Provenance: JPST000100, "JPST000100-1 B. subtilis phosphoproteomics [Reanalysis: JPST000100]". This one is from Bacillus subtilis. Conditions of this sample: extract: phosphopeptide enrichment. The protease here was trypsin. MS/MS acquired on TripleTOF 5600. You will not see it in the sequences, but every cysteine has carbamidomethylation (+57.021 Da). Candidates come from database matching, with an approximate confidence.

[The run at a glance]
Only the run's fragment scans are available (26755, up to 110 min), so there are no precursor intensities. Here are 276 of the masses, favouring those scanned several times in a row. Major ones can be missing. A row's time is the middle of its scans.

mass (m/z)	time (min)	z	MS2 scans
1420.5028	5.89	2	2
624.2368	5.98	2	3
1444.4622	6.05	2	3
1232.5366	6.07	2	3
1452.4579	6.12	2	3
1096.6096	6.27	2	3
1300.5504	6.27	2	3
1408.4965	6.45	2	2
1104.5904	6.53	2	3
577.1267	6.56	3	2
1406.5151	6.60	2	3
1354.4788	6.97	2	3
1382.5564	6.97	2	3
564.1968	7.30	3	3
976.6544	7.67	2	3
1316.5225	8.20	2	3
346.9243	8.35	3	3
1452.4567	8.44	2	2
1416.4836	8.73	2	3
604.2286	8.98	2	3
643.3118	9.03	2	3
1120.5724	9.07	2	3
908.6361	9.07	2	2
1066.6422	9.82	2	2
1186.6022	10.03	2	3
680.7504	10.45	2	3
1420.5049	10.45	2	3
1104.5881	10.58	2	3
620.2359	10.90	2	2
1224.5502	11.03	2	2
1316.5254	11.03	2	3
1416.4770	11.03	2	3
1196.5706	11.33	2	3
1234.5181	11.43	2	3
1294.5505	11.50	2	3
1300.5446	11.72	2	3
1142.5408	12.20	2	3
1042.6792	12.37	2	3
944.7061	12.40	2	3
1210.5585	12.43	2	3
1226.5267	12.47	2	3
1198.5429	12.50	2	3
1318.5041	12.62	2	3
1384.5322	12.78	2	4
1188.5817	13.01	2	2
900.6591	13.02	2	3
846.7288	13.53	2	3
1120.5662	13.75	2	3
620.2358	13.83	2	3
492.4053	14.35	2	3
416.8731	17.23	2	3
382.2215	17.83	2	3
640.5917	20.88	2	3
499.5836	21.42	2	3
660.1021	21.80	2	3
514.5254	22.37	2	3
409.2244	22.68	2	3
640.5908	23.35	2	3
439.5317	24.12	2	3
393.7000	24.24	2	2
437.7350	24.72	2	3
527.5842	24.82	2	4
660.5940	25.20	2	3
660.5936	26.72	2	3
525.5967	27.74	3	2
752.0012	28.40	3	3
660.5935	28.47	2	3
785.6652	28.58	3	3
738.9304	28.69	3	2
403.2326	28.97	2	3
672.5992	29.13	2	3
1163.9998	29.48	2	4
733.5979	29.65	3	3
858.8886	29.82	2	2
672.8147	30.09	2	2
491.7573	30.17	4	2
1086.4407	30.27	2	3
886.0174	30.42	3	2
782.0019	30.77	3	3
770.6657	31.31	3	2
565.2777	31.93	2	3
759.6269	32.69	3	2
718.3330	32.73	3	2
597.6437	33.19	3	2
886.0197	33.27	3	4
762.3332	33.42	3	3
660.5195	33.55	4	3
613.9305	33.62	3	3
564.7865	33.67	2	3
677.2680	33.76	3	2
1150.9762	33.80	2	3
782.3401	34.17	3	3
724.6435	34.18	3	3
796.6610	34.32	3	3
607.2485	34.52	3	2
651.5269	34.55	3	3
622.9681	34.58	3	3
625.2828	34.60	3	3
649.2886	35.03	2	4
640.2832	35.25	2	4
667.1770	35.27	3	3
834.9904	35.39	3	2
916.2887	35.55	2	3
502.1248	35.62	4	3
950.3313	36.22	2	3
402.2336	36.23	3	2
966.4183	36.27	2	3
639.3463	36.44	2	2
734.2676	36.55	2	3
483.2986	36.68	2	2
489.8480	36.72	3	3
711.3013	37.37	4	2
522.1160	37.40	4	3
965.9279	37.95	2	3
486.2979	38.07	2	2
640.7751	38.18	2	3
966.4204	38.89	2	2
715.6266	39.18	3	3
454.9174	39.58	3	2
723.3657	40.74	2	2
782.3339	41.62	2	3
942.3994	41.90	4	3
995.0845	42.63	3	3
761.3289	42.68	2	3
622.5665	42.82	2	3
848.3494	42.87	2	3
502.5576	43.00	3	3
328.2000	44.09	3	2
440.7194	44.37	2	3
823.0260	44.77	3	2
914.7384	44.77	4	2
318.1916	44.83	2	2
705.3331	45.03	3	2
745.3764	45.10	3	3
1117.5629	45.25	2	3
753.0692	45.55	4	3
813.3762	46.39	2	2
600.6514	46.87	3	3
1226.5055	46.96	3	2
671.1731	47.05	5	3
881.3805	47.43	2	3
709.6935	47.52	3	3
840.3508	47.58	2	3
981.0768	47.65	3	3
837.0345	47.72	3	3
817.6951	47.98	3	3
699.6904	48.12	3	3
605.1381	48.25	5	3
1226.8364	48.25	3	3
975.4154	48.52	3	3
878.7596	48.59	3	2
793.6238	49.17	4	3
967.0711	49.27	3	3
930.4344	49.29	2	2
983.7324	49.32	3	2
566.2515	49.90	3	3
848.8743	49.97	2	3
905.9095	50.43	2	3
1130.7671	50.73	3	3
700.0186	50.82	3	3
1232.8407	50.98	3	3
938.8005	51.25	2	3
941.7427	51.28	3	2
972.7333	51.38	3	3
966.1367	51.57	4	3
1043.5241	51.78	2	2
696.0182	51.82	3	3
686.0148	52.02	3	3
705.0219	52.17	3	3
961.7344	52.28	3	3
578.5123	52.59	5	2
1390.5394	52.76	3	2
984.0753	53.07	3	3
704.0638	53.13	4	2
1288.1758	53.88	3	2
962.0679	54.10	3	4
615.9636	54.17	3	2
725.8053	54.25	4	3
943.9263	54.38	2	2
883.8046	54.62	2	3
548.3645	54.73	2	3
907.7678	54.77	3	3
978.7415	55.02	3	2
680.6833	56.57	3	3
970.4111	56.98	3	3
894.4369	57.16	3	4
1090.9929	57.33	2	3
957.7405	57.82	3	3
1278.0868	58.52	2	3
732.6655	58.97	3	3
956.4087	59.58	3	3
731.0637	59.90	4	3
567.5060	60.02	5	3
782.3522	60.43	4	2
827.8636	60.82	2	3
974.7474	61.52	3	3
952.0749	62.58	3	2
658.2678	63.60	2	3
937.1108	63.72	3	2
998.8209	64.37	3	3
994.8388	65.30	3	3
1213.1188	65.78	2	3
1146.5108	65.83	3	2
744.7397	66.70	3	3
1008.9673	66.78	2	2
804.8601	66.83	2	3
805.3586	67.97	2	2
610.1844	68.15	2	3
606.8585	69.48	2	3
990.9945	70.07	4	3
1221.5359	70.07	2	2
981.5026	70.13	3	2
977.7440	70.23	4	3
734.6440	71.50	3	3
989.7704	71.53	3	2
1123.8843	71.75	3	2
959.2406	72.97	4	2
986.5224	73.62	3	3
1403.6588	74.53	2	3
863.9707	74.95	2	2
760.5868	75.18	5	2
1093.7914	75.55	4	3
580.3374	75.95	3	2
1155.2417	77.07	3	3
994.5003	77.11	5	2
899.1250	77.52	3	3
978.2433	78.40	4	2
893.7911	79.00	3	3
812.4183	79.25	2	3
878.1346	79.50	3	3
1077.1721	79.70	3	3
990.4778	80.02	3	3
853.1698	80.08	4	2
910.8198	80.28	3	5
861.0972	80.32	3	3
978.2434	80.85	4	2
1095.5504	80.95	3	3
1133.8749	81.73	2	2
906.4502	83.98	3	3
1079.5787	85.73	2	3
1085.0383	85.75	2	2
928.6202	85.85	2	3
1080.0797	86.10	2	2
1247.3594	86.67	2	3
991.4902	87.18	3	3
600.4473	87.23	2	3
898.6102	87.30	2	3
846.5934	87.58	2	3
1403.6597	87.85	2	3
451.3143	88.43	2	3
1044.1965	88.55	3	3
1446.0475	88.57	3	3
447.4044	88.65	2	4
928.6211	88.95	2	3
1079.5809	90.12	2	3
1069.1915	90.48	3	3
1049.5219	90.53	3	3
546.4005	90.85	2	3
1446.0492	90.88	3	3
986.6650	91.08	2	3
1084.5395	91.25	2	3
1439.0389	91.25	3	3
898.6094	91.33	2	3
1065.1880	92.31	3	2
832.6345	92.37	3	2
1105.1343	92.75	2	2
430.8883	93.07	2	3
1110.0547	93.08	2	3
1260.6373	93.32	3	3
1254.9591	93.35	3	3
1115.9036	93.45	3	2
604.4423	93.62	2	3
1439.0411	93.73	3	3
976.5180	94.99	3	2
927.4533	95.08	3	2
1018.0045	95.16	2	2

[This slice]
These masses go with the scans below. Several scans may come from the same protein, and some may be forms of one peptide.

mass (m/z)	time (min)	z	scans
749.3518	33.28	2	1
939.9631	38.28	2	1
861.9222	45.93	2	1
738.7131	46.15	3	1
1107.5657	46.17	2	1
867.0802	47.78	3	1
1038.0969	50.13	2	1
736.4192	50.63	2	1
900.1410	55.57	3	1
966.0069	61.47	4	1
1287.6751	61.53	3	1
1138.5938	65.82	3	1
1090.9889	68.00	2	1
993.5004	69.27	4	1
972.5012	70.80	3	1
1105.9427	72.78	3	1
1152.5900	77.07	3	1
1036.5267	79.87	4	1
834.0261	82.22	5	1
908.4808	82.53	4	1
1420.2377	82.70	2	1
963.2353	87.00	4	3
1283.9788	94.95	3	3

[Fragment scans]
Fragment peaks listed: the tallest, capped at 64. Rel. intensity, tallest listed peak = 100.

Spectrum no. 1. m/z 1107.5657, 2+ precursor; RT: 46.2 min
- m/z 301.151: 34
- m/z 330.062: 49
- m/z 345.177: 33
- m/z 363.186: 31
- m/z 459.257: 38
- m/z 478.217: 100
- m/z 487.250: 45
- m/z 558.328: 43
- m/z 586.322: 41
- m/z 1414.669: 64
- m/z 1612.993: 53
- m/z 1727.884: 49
Proposed peptide: KGDSVVTIGGLHGTVDSIDESK (confidence 0.90)
Protein: Sec translocon accessory complex subunit YrbF (yrbF, O32052)
Peak annotations:
- b3, 301.151
- y3-18, 345.177
- y3, 363.186
- a5, 459.257
- y4, 478.217
- b5, 487.250
- a6, 558.328
- b6, 586.322
- y14, 1414.669
- y17, 1727.884

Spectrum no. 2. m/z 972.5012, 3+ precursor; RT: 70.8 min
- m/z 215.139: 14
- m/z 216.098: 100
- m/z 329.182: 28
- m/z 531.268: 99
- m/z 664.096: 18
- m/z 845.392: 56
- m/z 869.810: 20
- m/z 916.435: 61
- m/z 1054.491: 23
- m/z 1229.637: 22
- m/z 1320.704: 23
Proposed peptide: SQLMGIITRLQSLQETAEAANEPMQR (confidence 0.60)
Protein: Uncharacterized protein YkuJ (ykuJ, O34588), if the peptide is right
Peak annotations:
- internal IT, 215.139
- b2, 216.098
- b3, 329.182
- y4, 531.268
- y7, 845.392
- y8, 916.435

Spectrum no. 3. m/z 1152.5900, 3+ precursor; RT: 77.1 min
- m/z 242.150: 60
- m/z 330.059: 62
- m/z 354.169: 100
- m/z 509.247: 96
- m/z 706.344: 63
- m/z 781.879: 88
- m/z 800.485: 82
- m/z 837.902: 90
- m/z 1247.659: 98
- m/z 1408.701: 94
Proposed peptide: HPHQEFIQIDTTNILFICGGAFDGIEQIIK as its M+1 isotope (confidence 0.60)
Protein: ATP-dependent Clp protease ATP-binding subunit ClpX (clpX, P50866), if the peptide is right
Peak annotations:
- internal IQ, 242.150
- b3-18, 354.169
- b8^2, 509.247
- y7, 800.485
- b14^2, 837.902
- y12, 1247.659

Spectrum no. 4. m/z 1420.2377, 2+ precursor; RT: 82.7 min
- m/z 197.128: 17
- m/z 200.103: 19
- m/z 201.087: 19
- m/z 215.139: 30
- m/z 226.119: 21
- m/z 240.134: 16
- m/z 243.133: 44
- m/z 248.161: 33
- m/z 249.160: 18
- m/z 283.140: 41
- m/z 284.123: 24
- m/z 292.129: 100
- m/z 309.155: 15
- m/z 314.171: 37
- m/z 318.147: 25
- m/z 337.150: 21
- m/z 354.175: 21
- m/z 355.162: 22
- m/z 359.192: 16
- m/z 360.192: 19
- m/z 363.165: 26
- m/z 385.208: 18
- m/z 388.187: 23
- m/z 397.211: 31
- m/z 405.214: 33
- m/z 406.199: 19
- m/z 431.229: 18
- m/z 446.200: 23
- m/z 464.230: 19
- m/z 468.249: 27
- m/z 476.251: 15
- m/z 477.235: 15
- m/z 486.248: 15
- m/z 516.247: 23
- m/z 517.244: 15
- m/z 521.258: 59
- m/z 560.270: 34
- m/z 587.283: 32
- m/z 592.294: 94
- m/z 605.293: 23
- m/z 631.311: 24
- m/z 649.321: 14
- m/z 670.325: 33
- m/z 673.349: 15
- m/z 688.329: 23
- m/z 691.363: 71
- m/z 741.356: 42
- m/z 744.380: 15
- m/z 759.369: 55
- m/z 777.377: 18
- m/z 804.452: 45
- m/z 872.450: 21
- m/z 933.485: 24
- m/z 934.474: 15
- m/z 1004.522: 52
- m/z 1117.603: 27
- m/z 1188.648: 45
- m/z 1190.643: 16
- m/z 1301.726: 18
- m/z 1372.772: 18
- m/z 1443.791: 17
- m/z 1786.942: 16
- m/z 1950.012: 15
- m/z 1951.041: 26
Proposed peptide: ELYQATAIYSANAAAIAIAEIVAGSETK (confidence 0.99)
Protein: D-alanyl-D-alanine carboxypeptidase DacA (dacA, P08750)
Peak annotations:
- internal QA, 200.103
- internal AE, 201.087
- a2, 215.139
- b2, 243.133
- y2, 248.161
- internal YQ, 292.129
- internal IAE, 314.171
- y3-18, 359.192
- internal YQA, 363.165
- internal AIAE, 385.208
- b3-18, 388.187
- internal LYQ, 405.214
- b3, 406.199
- y4, 464.230
- internal LYQA, 476.251
- b4-18, 516.247
- y5, 521.258
- b5-18, 587.283
- y6, 592.294
- b5, 605.293
- y7-18, 673.349
- b6-18, 688.329
- y7, 691.363
- b7-18, 759.369
- b7, 777.377
- y8, 804.452
- b8-18, 872.450
- y9, 933.485
- y10, 1004.522
- y11, 1117.603
- y12, 1188.648
- y13, 1301.726
- y14, 1372.772
- y15, 1443.791
- y19, 1786.942
- y20, 1950.012

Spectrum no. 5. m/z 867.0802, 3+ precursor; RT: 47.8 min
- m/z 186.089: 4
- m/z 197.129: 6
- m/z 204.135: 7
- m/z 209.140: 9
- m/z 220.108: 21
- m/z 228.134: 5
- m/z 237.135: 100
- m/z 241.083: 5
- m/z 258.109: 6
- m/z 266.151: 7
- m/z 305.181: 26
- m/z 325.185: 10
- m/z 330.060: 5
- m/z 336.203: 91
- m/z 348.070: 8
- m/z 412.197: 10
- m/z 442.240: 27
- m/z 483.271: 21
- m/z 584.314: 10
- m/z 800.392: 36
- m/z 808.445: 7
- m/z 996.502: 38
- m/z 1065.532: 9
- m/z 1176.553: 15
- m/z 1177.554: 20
Proposed peptide: VHVFPVQEDGSLQS[Phospho]PVSEAAHTGK (confidence 0.85)
Protein: 6-phosphogluconolactonase (pgl, O34499)
Peak annotations:
- internal PV, 197.129
- y2, 204.135
- a2, 209.140
- internal VQ, 228.134
- b2, 237.135
- internal QE, 258.109
- y3, 305.181
- internal PVQ, 325.185
- b3, 336.203
- y4, 442.240
- b4, 483.271
- y6, 584.314
- y8, 800.392
- y10, 996.502
- y11-98, 1065.532
- b11-18, 1177.554

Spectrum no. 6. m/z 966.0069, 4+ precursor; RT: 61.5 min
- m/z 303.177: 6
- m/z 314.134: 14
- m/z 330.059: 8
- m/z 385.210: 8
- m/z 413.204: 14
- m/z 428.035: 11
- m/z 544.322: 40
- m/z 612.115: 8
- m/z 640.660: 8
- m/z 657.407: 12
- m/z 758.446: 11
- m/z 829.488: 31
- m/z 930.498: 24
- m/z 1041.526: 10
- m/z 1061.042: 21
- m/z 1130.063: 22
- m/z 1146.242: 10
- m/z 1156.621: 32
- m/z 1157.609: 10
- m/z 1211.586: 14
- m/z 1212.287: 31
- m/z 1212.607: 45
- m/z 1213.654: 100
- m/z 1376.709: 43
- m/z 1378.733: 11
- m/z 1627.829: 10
Proposed peptide: IIPTDVIAFRKMYGHTEFINHYGPTEATIGAIAGR as its M+1 isotope (confidence 0.45); else IIPTDVLAFRKMYGHTEFINHYGPTEATIGAIAGR as its M+1 isotope (confidence 0.45)
Protein: Surfactin synthase subunit 2 (srfAB, Q04747)
Peak annotations (first sequence):
- y3, 303.177
- internal PTD, 314.134
- internal PTDV, 413.204
- y6, 544.322
- y7, 657.407
- y8, 758.446
- y9, 829.488
- y12, 1156.621
- y13, 1213.654
- y14, 1376.709
- y16, 1627.829

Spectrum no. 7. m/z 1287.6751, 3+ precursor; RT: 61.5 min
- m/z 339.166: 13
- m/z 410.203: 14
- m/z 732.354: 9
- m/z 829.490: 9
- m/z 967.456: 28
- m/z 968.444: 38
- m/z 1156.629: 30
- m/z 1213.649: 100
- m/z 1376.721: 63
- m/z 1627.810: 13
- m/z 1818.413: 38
Proposed peptide: IIPTDVIAFRKMYGHTEFINHYGPTEATIGAIAGR as its M+1 isotope (confidence 0.30); else IIPTDVLAFRKMYGHTEFINHYGPTEATIGAIAGR as its M+1 isotope (confidence 0.30)
Protein: Surfactin synthase subunit 2 (srfAB, Q04747), if the peptide is right
Peak annotations (first sequence):
- y9, 829.490
- y12, 1156.629
- y13, 1213.649
- y14, 1376.721
- y16, 1627.810

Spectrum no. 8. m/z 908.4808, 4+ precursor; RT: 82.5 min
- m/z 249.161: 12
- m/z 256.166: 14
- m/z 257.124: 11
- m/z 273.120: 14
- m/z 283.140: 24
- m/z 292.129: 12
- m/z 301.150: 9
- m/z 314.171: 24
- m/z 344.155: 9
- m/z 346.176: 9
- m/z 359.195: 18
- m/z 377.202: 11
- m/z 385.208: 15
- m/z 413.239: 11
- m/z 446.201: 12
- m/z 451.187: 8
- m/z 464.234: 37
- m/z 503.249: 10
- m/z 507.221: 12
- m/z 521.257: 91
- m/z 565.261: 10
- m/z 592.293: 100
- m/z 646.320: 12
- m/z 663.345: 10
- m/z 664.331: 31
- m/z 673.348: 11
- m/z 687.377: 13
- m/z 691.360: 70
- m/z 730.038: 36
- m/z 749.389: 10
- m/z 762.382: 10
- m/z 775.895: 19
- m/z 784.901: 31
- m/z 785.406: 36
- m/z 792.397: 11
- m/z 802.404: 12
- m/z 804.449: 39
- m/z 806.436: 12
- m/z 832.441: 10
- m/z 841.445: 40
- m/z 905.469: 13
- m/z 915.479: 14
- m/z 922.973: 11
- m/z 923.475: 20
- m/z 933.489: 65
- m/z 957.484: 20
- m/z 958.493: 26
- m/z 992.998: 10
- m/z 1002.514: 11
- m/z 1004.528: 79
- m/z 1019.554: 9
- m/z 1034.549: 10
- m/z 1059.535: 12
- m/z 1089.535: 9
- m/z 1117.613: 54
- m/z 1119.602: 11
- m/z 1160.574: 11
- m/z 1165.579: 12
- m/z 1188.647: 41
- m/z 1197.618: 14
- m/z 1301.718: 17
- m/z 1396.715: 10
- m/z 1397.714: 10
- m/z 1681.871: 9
Relative to scan 4, the neutral mass is about 791.43 Da heavier. The peaks in common include scan 4's y6, y7, y8, y9, y10, y11, y12 and y13. Moved by the same mass: that scan's b2 to 1034.549 (b9 here), b3 to 1197.618 (b10 here), b5 to 1396.715 (b12 here).
Proposed peptide: DGKYTVKELYQATAIYSANAAAIAIAEIVAGSETK (confidence 0.98)
Protein: D-alanyl-D-alanine carboxypeptidase DacA (dacA, P08750)
Peak annotations:
- internal AAI, 256.166
- internal ANA, 257.124
- internal SAN, 273.120
- b5^2, 283.140
- internal YQ, 292.129
- b3, 301.150
- internal IAE, 314.171
- internal SANA, 344.155
- y3-18, 359.195
- y3, 377.202
- internal AIAE, 385.208
- internal AEIV, 413.239
- b4-18, 446.201
- y4, 464.234
- y5-18, 503.249
- y5, 521.257
- b5, 565.261
- y6, 592.293
- b6-18, 646.320
- b11^2, 663.345
- b6, 664.331
- y7-18, 673.348
- y7, 691.360
- b20^3, 730.038
- b13^2, 749.389
- b14-18^2, 775.895
- b14^2, 784.901
- b14^2 isotope, 785.406
- y8, 804.449
- y17-17^2, 806.436
- b15-18^2, 832.441
- b15^2, 841.445
- y9-18, 915.479
- b16^2, 922.973
- b16^2 isotope, 923.475
- y9, 933.489
- b17-18^2, 957.484
- b18-18^2, 992.998
- y10, 1004.528
- b9, 1034.549
- y11, 1117.613
- b22^2, 1165.579
- y12, 1188.647
- b10, 1197.618
- y13, 1301.718
- b12, 1396.715
- b12 isotope, 1397.714
- b15, 1681.871

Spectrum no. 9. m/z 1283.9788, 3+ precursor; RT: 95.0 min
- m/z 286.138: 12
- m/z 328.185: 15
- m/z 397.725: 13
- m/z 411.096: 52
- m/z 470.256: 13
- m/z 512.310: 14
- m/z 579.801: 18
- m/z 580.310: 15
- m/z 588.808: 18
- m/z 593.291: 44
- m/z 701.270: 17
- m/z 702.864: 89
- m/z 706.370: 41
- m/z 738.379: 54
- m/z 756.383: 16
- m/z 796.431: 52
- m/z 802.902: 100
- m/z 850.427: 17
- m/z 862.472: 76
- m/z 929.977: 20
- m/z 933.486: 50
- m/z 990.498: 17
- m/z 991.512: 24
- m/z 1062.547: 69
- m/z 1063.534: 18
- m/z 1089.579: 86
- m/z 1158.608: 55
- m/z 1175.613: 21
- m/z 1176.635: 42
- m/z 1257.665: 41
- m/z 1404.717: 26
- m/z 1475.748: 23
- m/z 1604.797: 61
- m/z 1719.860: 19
Proposed peptide: VVELAHFHGVSVEAELGTVGGQEDDVIAEGVIYADPK (confidence 0.90)
Protein: Probable fructose-bisphosphate aldolase (fbaA, P13243)
Peak annotations:
- internal EGV, 286.138
- b3, 328.185
- b5, 512.310
- b11-18^2, 579.801
- b11^2, 588.808
- y5, 593.291
- b13^2, 702.864
- y6, 706.370
- b14^2, 738.379
- b7, 796.431
- b15^2, 802.902
- b16-18^2, 850.427
- y8, 862.472
- b8, 933.486
- b9, 990.498
- y9, 991.512
- y10, 1062.547
- b10, 1089.579
- b11-18, 1158.608
- y11, 1175.613
- b11, 1176.635
- b12-18, 1257.665
- b13, 1404.717
- b14, 1475.748
- b15, 1604.797

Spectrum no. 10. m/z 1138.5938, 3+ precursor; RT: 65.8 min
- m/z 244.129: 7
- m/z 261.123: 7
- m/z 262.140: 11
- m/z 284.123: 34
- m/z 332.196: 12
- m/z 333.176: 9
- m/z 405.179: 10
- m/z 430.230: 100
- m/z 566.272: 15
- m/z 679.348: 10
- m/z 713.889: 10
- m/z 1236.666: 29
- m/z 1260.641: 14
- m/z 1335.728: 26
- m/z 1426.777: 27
Proposed peptide: ALFEQPTVRQLAAYMEASAVSGGHQVLKPADK as its M+1 isotope (confidence 0.30); else ALFEQPTVRQ[Deamidated]LAAYMEASAVSGGHQVLKPADK (confidence 0.15); else ALFEQ[Deamidated]PTVRQLAAYMEASAVSGGHQVLKPADK (confidence 0.15)
Protein: Surfactin synthase subunit 2 (srfAB, Q04747), if the peptide is right
Peak annotations (first sequence):
- y2-18, 244.129
- y2, 262.140
- internal PAD, 284.123
- b3, 332.196
- y3, 333.176
- internal FEQ, 405.179
- y4, 430.230
- y12, 1236.666
- y13, 1335.728

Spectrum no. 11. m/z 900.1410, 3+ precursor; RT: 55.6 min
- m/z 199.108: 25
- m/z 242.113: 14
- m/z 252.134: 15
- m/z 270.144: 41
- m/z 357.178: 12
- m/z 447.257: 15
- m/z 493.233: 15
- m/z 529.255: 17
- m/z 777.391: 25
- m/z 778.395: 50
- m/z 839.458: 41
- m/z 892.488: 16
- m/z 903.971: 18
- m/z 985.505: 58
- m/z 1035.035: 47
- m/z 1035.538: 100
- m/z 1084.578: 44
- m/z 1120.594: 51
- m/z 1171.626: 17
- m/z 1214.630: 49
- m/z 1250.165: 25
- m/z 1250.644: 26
Proposed peptide: TPASTAVVYEGTKLTYRELNAAANR as its M+2 isotope (confidence 0.90)
Protein: Surfactin synthase subunit 2 (srfAB, Q04747)
Peak annotations:
- b2, 199.108
- b3-18, 252.134
- b3, 270.144
- b4, 357.178
- b6, 529.255
- y15^2, 839.458
- y16^2, 903.971
- y17^2, 985.505
- y18^2, 1035.035
- y18^2 isotope, 1035.538
- y19^2, 1084.578

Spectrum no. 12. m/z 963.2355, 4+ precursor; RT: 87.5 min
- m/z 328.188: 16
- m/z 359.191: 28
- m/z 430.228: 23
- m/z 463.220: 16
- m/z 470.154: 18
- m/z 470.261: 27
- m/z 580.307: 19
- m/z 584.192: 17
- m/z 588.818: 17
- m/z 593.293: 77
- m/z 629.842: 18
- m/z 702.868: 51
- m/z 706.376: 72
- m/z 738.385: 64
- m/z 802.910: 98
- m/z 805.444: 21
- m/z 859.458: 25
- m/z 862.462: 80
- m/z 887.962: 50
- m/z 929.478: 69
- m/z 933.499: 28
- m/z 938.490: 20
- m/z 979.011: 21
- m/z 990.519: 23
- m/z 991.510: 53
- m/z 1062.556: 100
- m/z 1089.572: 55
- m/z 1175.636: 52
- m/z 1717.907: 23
Same neutral mass as scan 9, in a different charge state, but 7 min earlier. The peaks in common include that scan's b14^2, b15^2, y5, y6, y8, y9, y10 and y11.
Proposed peptide: VVELAHFHGVSVEAELGTVGGQEDDVIAEGVIYADPK (confidence 0.99)
Protein: Probable fructose-bisphosphate aldolase (fbaA, P13243)
Peak annotations:
- b3, 328.188
- y3, 359.191
- y4, 430.228
- internal IYAD, 463.220
- b11^2, 588.818
- y5, 593.293
- b13^2, 702.868
- y6, 706.376
- b14^2, 738.385
- b15^2, 802.910
- y7, 805.444
- b16^2, 859.458
- y8, 862.462
- b17^2, 887.962
- b18-18^2, 929.478
- b8, 933.499
- b18^2, 938.490
- b19-18^2, 979.011
- b9, 990.519
- y9, 991.510
- y10, 1062.556
- b10, 1089.572
- y11, 1175.636
- b16, 1717.907

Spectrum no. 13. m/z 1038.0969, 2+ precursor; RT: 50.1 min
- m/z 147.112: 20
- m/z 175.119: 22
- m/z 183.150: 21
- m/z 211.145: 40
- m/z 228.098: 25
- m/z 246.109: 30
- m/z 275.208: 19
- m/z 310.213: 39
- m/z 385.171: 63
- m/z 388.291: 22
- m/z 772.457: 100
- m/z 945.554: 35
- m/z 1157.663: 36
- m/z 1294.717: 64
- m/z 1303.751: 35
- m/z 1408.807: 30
Proposed peptide: STGLPLVLHGGTGIPTADIKK (confidence 0.90)
Protein: Probable fructose-bisphosphate aldolase (fbaA, P13243)
Peak annotations:
- y1, 147.112
- internal LP-28, 183.150
- internal LP, 211.145
- b3-18, 228.098
- b3, 246.109
- y2, 275.208
- internal PLV, 310.213
- internal PTAD, 385.171
- y3, 388.291
- y7, 772.457
- y12, 1157.663
- y13, 1294.717
- b14, 1303.751

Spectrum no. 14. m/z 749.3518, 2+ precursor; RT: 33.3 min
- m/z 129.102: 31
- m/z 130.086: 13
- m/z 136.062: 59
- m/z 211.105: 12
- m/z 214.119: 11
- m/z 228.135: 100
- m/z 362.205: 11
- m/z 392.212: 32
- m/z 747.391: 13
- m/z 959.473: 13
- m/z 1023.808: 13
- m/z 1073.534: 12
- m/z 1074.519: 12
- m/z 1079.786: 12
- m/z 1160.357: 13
Proposed peptide: INVNT[Phospho]ENQISSAK (confidence 0.85)
Protein: Probable fructose-bisphosphate aldolase (fbaA, P13243)
Peak annotations:
- y1-18, 129.102
- y1-17, 130.086
- b2-17, 211.105
- internal NV, 214.119
- b2, 228.135
- y4, 392.212
- y7, 747.391
- y9-98, 959.473
- y10-98, 1073.534

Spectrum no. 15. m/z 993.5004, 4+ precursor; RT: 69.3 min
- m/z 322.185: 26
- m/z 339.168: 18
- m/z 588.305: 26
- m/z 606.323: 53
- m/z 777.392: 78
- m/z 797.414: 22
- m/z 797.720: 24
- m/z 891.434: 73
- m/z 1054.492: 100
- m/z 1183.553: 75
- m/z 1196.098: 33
Proposed peptide: HIAFHPKEKYAYVMTELSNEVIALEYNPTAGEFR as its M+3 isotope (confidence 0.55); else HIAFHPKEKYAYVMTELSN[Deamidated]EVIALEYNPTAGEFR as its M+2 isotope (confidence 0.05)
Protein: 6-phosphogluconolactonase (pgl, O34499), if the peptide is right
Peak annotations (first sequence):
- b3, 322.185
- b5-18, 588.305
- b5, 606.323
- y7, 777.392
- y8, 891.434
- y9, 1054.492
- y10, 1183.553

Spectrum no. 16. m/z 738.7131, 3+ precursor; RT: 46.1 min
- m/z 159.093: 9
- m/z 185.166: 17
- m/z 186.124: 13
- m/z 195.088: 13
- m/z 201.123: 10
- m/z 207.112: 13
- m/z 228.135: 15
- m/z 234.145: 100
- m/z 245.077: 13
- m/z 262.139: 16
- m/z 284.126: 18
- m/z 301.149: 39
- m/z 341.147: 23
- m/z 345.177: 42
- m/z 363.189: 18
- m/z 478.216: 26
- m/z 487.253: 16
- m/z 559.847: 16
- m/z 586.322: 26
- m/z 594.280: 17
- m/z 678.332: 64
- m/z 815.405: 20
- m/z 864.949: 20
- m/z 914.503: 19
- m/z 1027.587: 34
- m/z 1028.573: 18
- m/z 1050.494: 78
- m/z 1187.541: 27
Same neutral mass as scan 1, at another charge and at about the same time. Shared peaks include that scan's b3, b5, b6, y3 and y4.
Proposed peptide: KGDSVVTIGGLHGTVDSIDESK (confidence 0.99)
Protein: Sec translocon accessory complex subunit YrbF (yrbF, O32052)
Peak annotations:
- b2, 186.124
- internal HG, 195.088
- internal VT, 201.123
- internal IGG, 228.135
- y2, 234.145
- internal DE, 245.077
- b3-17, 284.126
- b3, 301.149
- y3-18, 345.177
- y3, 363.189
- y4, 478.216
- b5, 487.253
- b6, 586.322
- y11^2, 594.280
- y6, 678.332
- b10, 914.503
- b11, 1027.587
- y10, 1050.494
- y11, 1187.541

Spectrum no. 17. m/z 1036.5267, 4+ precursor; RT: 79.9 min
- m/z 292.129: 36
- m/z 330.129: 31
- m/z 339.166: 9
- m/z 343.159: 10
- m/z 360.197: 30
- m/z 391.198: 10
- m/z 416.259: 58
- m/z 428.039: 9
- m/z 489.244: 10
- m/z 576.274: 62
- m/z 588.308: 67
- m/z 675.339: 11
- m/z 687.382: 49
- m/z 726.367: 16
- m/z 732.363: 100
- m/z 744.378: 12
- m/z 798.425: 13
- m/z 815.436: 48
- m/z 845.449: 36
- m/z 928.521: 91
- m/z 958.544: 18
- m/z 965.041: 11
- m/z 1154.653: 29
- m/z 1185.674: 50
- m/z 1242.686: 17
Proposed peptide: YAVGQFNLNNLEFTQAILQAAEEEKS[Phospho]PVILGVSEGAGR (confidence 0.45); else YAVGQFNLNNLEFT[Phospho]QAILQAAEEEKSPVILGVSEGAGR (confidence 0.10)
Protein: Probable fructose-bisphosphate aldolase (fbaA, P13243), if the peptide is right
Peak annotations (first sequence):
- internal AEE, 330.129
- y4, 360.197
- b4, 391.198
- y5, 489.244
- y6, 576.274
- y7, 675.339
- y8, 732.363
- y9, 845.449
- y12, 1154.653

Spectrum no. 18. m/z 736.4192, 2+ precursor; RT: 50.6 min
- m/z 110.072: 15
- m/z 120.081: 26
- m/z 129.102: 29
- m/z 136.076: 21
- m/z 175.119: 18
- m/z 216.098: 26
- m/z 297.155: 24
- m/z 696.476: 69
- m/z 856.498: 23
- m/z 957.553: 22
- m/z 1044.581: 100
Proposed peptide: VSQLSTCPVLIVR (confidence 0.90)
Protein: Universal stress protein YxiE (yxiE, P42297)
Peak annotations:
- y1, 175.119
- internal SQ, 216.098
- b3-18, 297.155
- y6, 696.476
- y7, 856.498
- y8, 957.553
- y9, 1044.581

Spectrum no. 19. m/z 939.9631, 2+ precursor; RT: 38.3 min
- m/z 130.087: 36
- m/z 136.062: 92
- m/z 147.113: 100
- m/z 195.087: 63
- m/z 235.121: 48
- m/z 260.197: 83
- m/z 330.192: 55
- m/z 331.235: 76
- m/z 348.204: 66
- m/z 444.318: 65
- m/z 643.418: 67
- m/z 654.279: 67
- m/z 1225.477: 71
Proposed peptide: LPHGTQQDEDDAQLALK (confidence 0.90)
Protein: NH(3)-dependent NAD(+) synthetase (nadE, P08164)
Peak annotations:
- y1-17, 130.087
- y1, 147.113
- internal HG, 195.087
- internal PH, 235.121
- y2, 260.197
- b3-18, 330.192
- y3, 331.235
- b3, 348.204
- y4, 444.318
- y6, 643.418
- b12^2, 654.279

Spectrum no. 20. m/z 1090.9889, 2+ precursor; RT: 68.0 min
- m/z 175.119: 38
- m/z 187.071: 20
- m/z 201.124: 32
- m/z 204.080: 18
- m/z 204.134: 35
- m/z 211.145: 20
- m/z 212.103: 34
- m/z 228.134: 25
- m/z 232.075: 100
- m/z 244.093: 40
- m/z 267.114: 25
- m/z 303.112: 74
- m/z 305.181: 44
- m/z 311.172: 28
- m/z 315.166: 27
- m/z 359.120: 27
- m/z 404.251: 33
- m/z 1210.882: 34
Proposed peptide: ACAMDISAACAGFMYGVVTGK as its M+1 isotope (confidence 0.90)
Protein: Beta-ketoacyl-[acyl-carrier-protein] synthase III 1 (fabHA, O34746)
Peak annotations:
- internal IS, 201.124
- a2, 204.080
- y2, 204.134
- b2, 232.075
- b3, 303.112
- y3, 305.181
- y4, 404.251

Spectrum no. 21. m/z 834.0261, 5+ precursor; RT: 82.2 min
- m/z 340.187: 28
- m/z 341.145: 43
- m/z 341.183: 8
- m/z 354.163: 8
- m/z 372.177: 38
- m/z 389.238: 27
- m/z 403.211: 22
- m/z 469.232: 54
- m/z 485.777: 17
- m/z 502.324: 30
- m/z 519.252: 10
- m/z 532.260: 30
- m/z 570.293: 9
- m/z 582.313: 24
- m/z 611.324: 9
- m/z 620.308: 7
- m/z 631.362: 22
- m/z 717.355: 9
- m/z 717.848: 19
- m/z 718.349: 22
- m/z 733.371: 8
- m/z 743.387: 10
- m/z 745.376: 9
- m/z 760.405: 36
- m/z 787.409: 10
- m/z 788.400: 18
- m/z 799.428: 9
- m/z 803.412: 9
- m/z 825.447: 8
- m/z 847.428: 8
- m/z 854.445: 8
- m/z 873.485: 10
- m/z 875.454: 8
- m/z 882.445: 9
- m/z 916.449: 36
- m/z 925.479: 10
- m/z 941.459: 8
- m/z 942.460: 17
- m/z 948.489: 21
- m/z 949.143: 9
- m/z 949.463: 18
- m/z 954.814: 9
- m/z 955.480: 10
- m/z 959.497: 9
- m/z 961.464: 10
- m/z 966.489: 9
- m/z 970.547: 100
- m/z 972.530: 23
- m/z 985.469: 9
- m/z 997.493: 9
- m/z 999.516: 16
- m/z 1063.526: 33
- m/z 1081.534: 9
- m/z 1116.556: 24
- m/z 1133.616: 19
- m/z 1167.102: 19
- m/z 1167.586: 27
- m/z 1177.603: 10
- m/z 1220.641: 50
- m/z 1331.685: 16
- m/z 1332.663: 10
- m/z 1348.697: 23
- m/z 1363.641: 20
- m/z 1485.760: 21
Proposed peptide: TAPAGDKTFAQFLEEVKTASLQAFEHQSYPLEELIEK (confidence 0.90)
Protein: Surfactin synthase subunit 2 (srfAB, Q04747)
Peak annotations:
- internal PLE, 340.187
- internal PAGD, 341.145
- b4, 341.183
- internal LEE, 372.177
- y3, 389.238
- internal PLEE, 469.232
- y8^2, 485.777
- y4, 502.324
- internal PAGDKT, 570.293
- internal PLEEL, 582.313
- y5, 631.362
- y12^2, 743.387
- y6, 760.405
- y7, 873.485
- b10-18, 942.460
- b18-17^2, 959.497
- y8, 970.547
- y19^2, 1116.556
- y9, 1133.616
- y20^2, 1167.102
- b22^2, 1167.586
- y10, 1220.641
- b13-17, 1331.685
- b25-17^2, 1332.663
- b13, 1348.697
- y12, 1485.760

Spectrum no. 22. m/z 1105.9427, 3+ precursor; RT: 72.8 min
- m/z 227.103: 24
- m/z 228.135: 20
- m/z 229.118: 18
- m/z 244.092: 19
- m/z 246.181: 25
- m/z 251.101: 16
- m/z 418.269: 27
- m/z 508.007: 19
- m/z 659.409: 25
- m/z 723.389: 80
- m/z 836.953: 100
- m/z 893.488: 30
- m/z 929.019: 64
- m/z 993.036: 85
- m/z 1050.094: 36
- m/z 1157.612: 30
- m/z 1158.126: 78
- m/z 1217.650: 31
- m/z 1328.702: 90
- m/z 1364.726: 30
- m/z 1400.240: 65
Proposed peptide: VRGYRIELSEIEVQLAQLSEVQDAAVTAVK as its M+1 isotope (confidence 0.90)
Protein: Surfactin synthase subunit 2 (srfAB, Q04747) (or a close relative)
Peak annotations:
- internal VQ, 228.135
- internal EV, 229.118
- internal QD, 244.092
- y2, 246.181
- y4, 418.269
- y7, 659.409
- b12^2, 723.389
- b14^2, 836.953
- b15^2, 893.488
- b16^2, 929.019
- b17^2, 993.036
- b20^2, 1157.612
- y12, 1217.650
- b23^2, 1328.702

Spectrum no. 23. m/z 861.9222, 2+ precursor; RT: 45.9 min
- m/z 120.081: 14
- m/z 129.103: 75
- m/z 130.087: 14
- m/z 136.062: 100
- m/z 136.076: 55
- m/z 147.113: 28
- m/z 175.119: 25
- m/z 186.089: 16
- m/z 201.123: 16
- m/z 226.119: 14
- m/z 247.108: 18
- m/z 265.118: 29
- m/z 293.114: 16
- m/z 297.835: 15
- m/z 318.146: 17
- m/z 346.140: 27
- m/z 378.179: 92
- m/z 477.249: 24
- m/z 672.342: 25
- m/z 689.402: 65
Proposed peptide: EYAAGENAEVIVVCAK (confidence 0.90)
Protein: Ribosome-binding ATPase YchF (ychF, P37518)
Peak annotations:
- y1-18, 129.103
- y1-17, 130.087
- Y immonium, 136.076
- y1, 147.113
- internal NA, 186.089
- y2-17, 201.123
- a2, 265.118
- b2, 293.114
- b3-18, 346.140
- y3, 378.179
- y4, 477.249
- y6, 689.402

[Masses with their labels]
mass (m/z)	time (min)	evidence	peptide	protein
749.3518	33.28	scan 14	INVNT[Phospho]ENQISSAK	fbaA
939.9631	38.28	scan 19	LPHGTQQDEDDAQLALK	nadE
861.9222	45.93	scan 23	EYAAGENAEVIVVCAK	ychF
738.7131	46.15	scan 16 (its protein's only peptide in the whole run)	KGDSVVTIGGLHGTVDSIDESK	yrbF (rests on one peptide)
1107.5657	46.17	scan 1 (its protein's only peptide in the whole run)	KGDSVVTIGGLHGTVDSIDESK	yrbF (rests on one peptide)
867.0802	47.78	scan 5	VHVFPVQEDGSLQS[Phospho]PVSEAAHTGK	pgl
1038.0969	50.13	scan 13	STGLPLVLHGGTGIPTADIKK	fbaA
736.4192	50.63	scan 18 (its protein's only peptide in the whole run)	VSQLSTCPVLIVR	yxiE (rests on one peptide)
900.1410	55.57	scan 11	TPASTAVVYEGTKLTYRELNAAANR as its M+2 isotope	srfAB
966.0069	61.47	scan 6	IIPTDVIAFRKMYGHTEFINHYGPTEATIGAIAGR as its M+1 isotope (I or L uncertain)	srfAB
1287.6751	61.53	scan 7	IIPTDVIAFRKMYGHTEFINHYGPTEATIGAIAGR as its M+1 isotope (only a guess)	srfAB, if the peptide is right
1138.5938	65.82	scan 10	ALFEQPTVRQLAAYMEASAVSGGHQVLKPADK as its M+1 isotope (only a guess)	srfAB, if the peptide is right
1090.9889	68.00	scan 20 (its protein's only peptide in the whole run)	ACAMDISAACAGFMYGVVTGK as its M+1 isotope	fabHA (rests on one peptide)
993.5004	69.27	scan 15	HIAFHPKEKYAYVMTELSNEVIALEYNPTAGEFR as its M+3 isotope (uncertain)	pgl, if the peptide is right
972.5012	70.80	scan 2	SQLMGIITRLQSLQETAEAANEPMQR (uncertain)	ykuJ, if the peptide is right
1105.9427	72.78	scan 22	VRGYRIELSEIEVQLAQLSEVQDAAVTAVK as its M+1 isotope	srfAB (or a close relative)
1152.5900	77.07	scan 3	HPHQEFIQIDTTNILFICGGAFDGIEQIIK as its M+1 isotope (uncertain)	clpX, if the peptide is right
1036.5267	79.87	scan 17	YAVGQFNLNNLEFTQAILQAAEEEKS[Phospho]PVILGVSEGAGR (only a guess)	fbaA, if the peptide is right
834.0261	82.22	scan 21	TAPAGDKTFAQFLEEVKTASLQAFEHQSYPLEELIEK	srfAB
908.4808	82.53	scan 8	DGKYTVKELYQATAIYSANAAAIAIAEIVAGSETK	dacA
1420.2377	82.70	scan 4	ELYQATAIYSANAAAIAIAEIVAGSETK	dacA
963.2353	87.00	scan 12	VVELAHFHGVSVEAELGTVGGQEDDVIAEGVIYADPK	fbaA
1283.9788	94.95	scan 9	VVELAHFHGVSVEAELGTVGGQEDDVIAEGVIYADPK	fbaA

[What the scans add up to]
- Scans 4 and 8: 2 peptides of D-alanyl-D-alanine carboxypeptidase DacA (dacA, P08750). These scans cover residues 115-149 of its 443 residues.
- Scans 6, 11, 21 and 22: 4 peptides of Surfactin synthase subunit 2 (srfAB, Q04747). These scans cover residues 478-502, 1337-1373, 1767-1801 and 2933-2962 of its 3583 residues. 1 of the peptides could also come from a close relative. Scans 7 and 10 may belong here too.
- Scans 9, 12, 13 and 14: 3 peptides of Probable fructose-bisphosphate aldolase (fbaA, P13243). These scans cover residues 123-159, 201-221 and 230-242 of its 285 residues. Scan 17 may belong here too.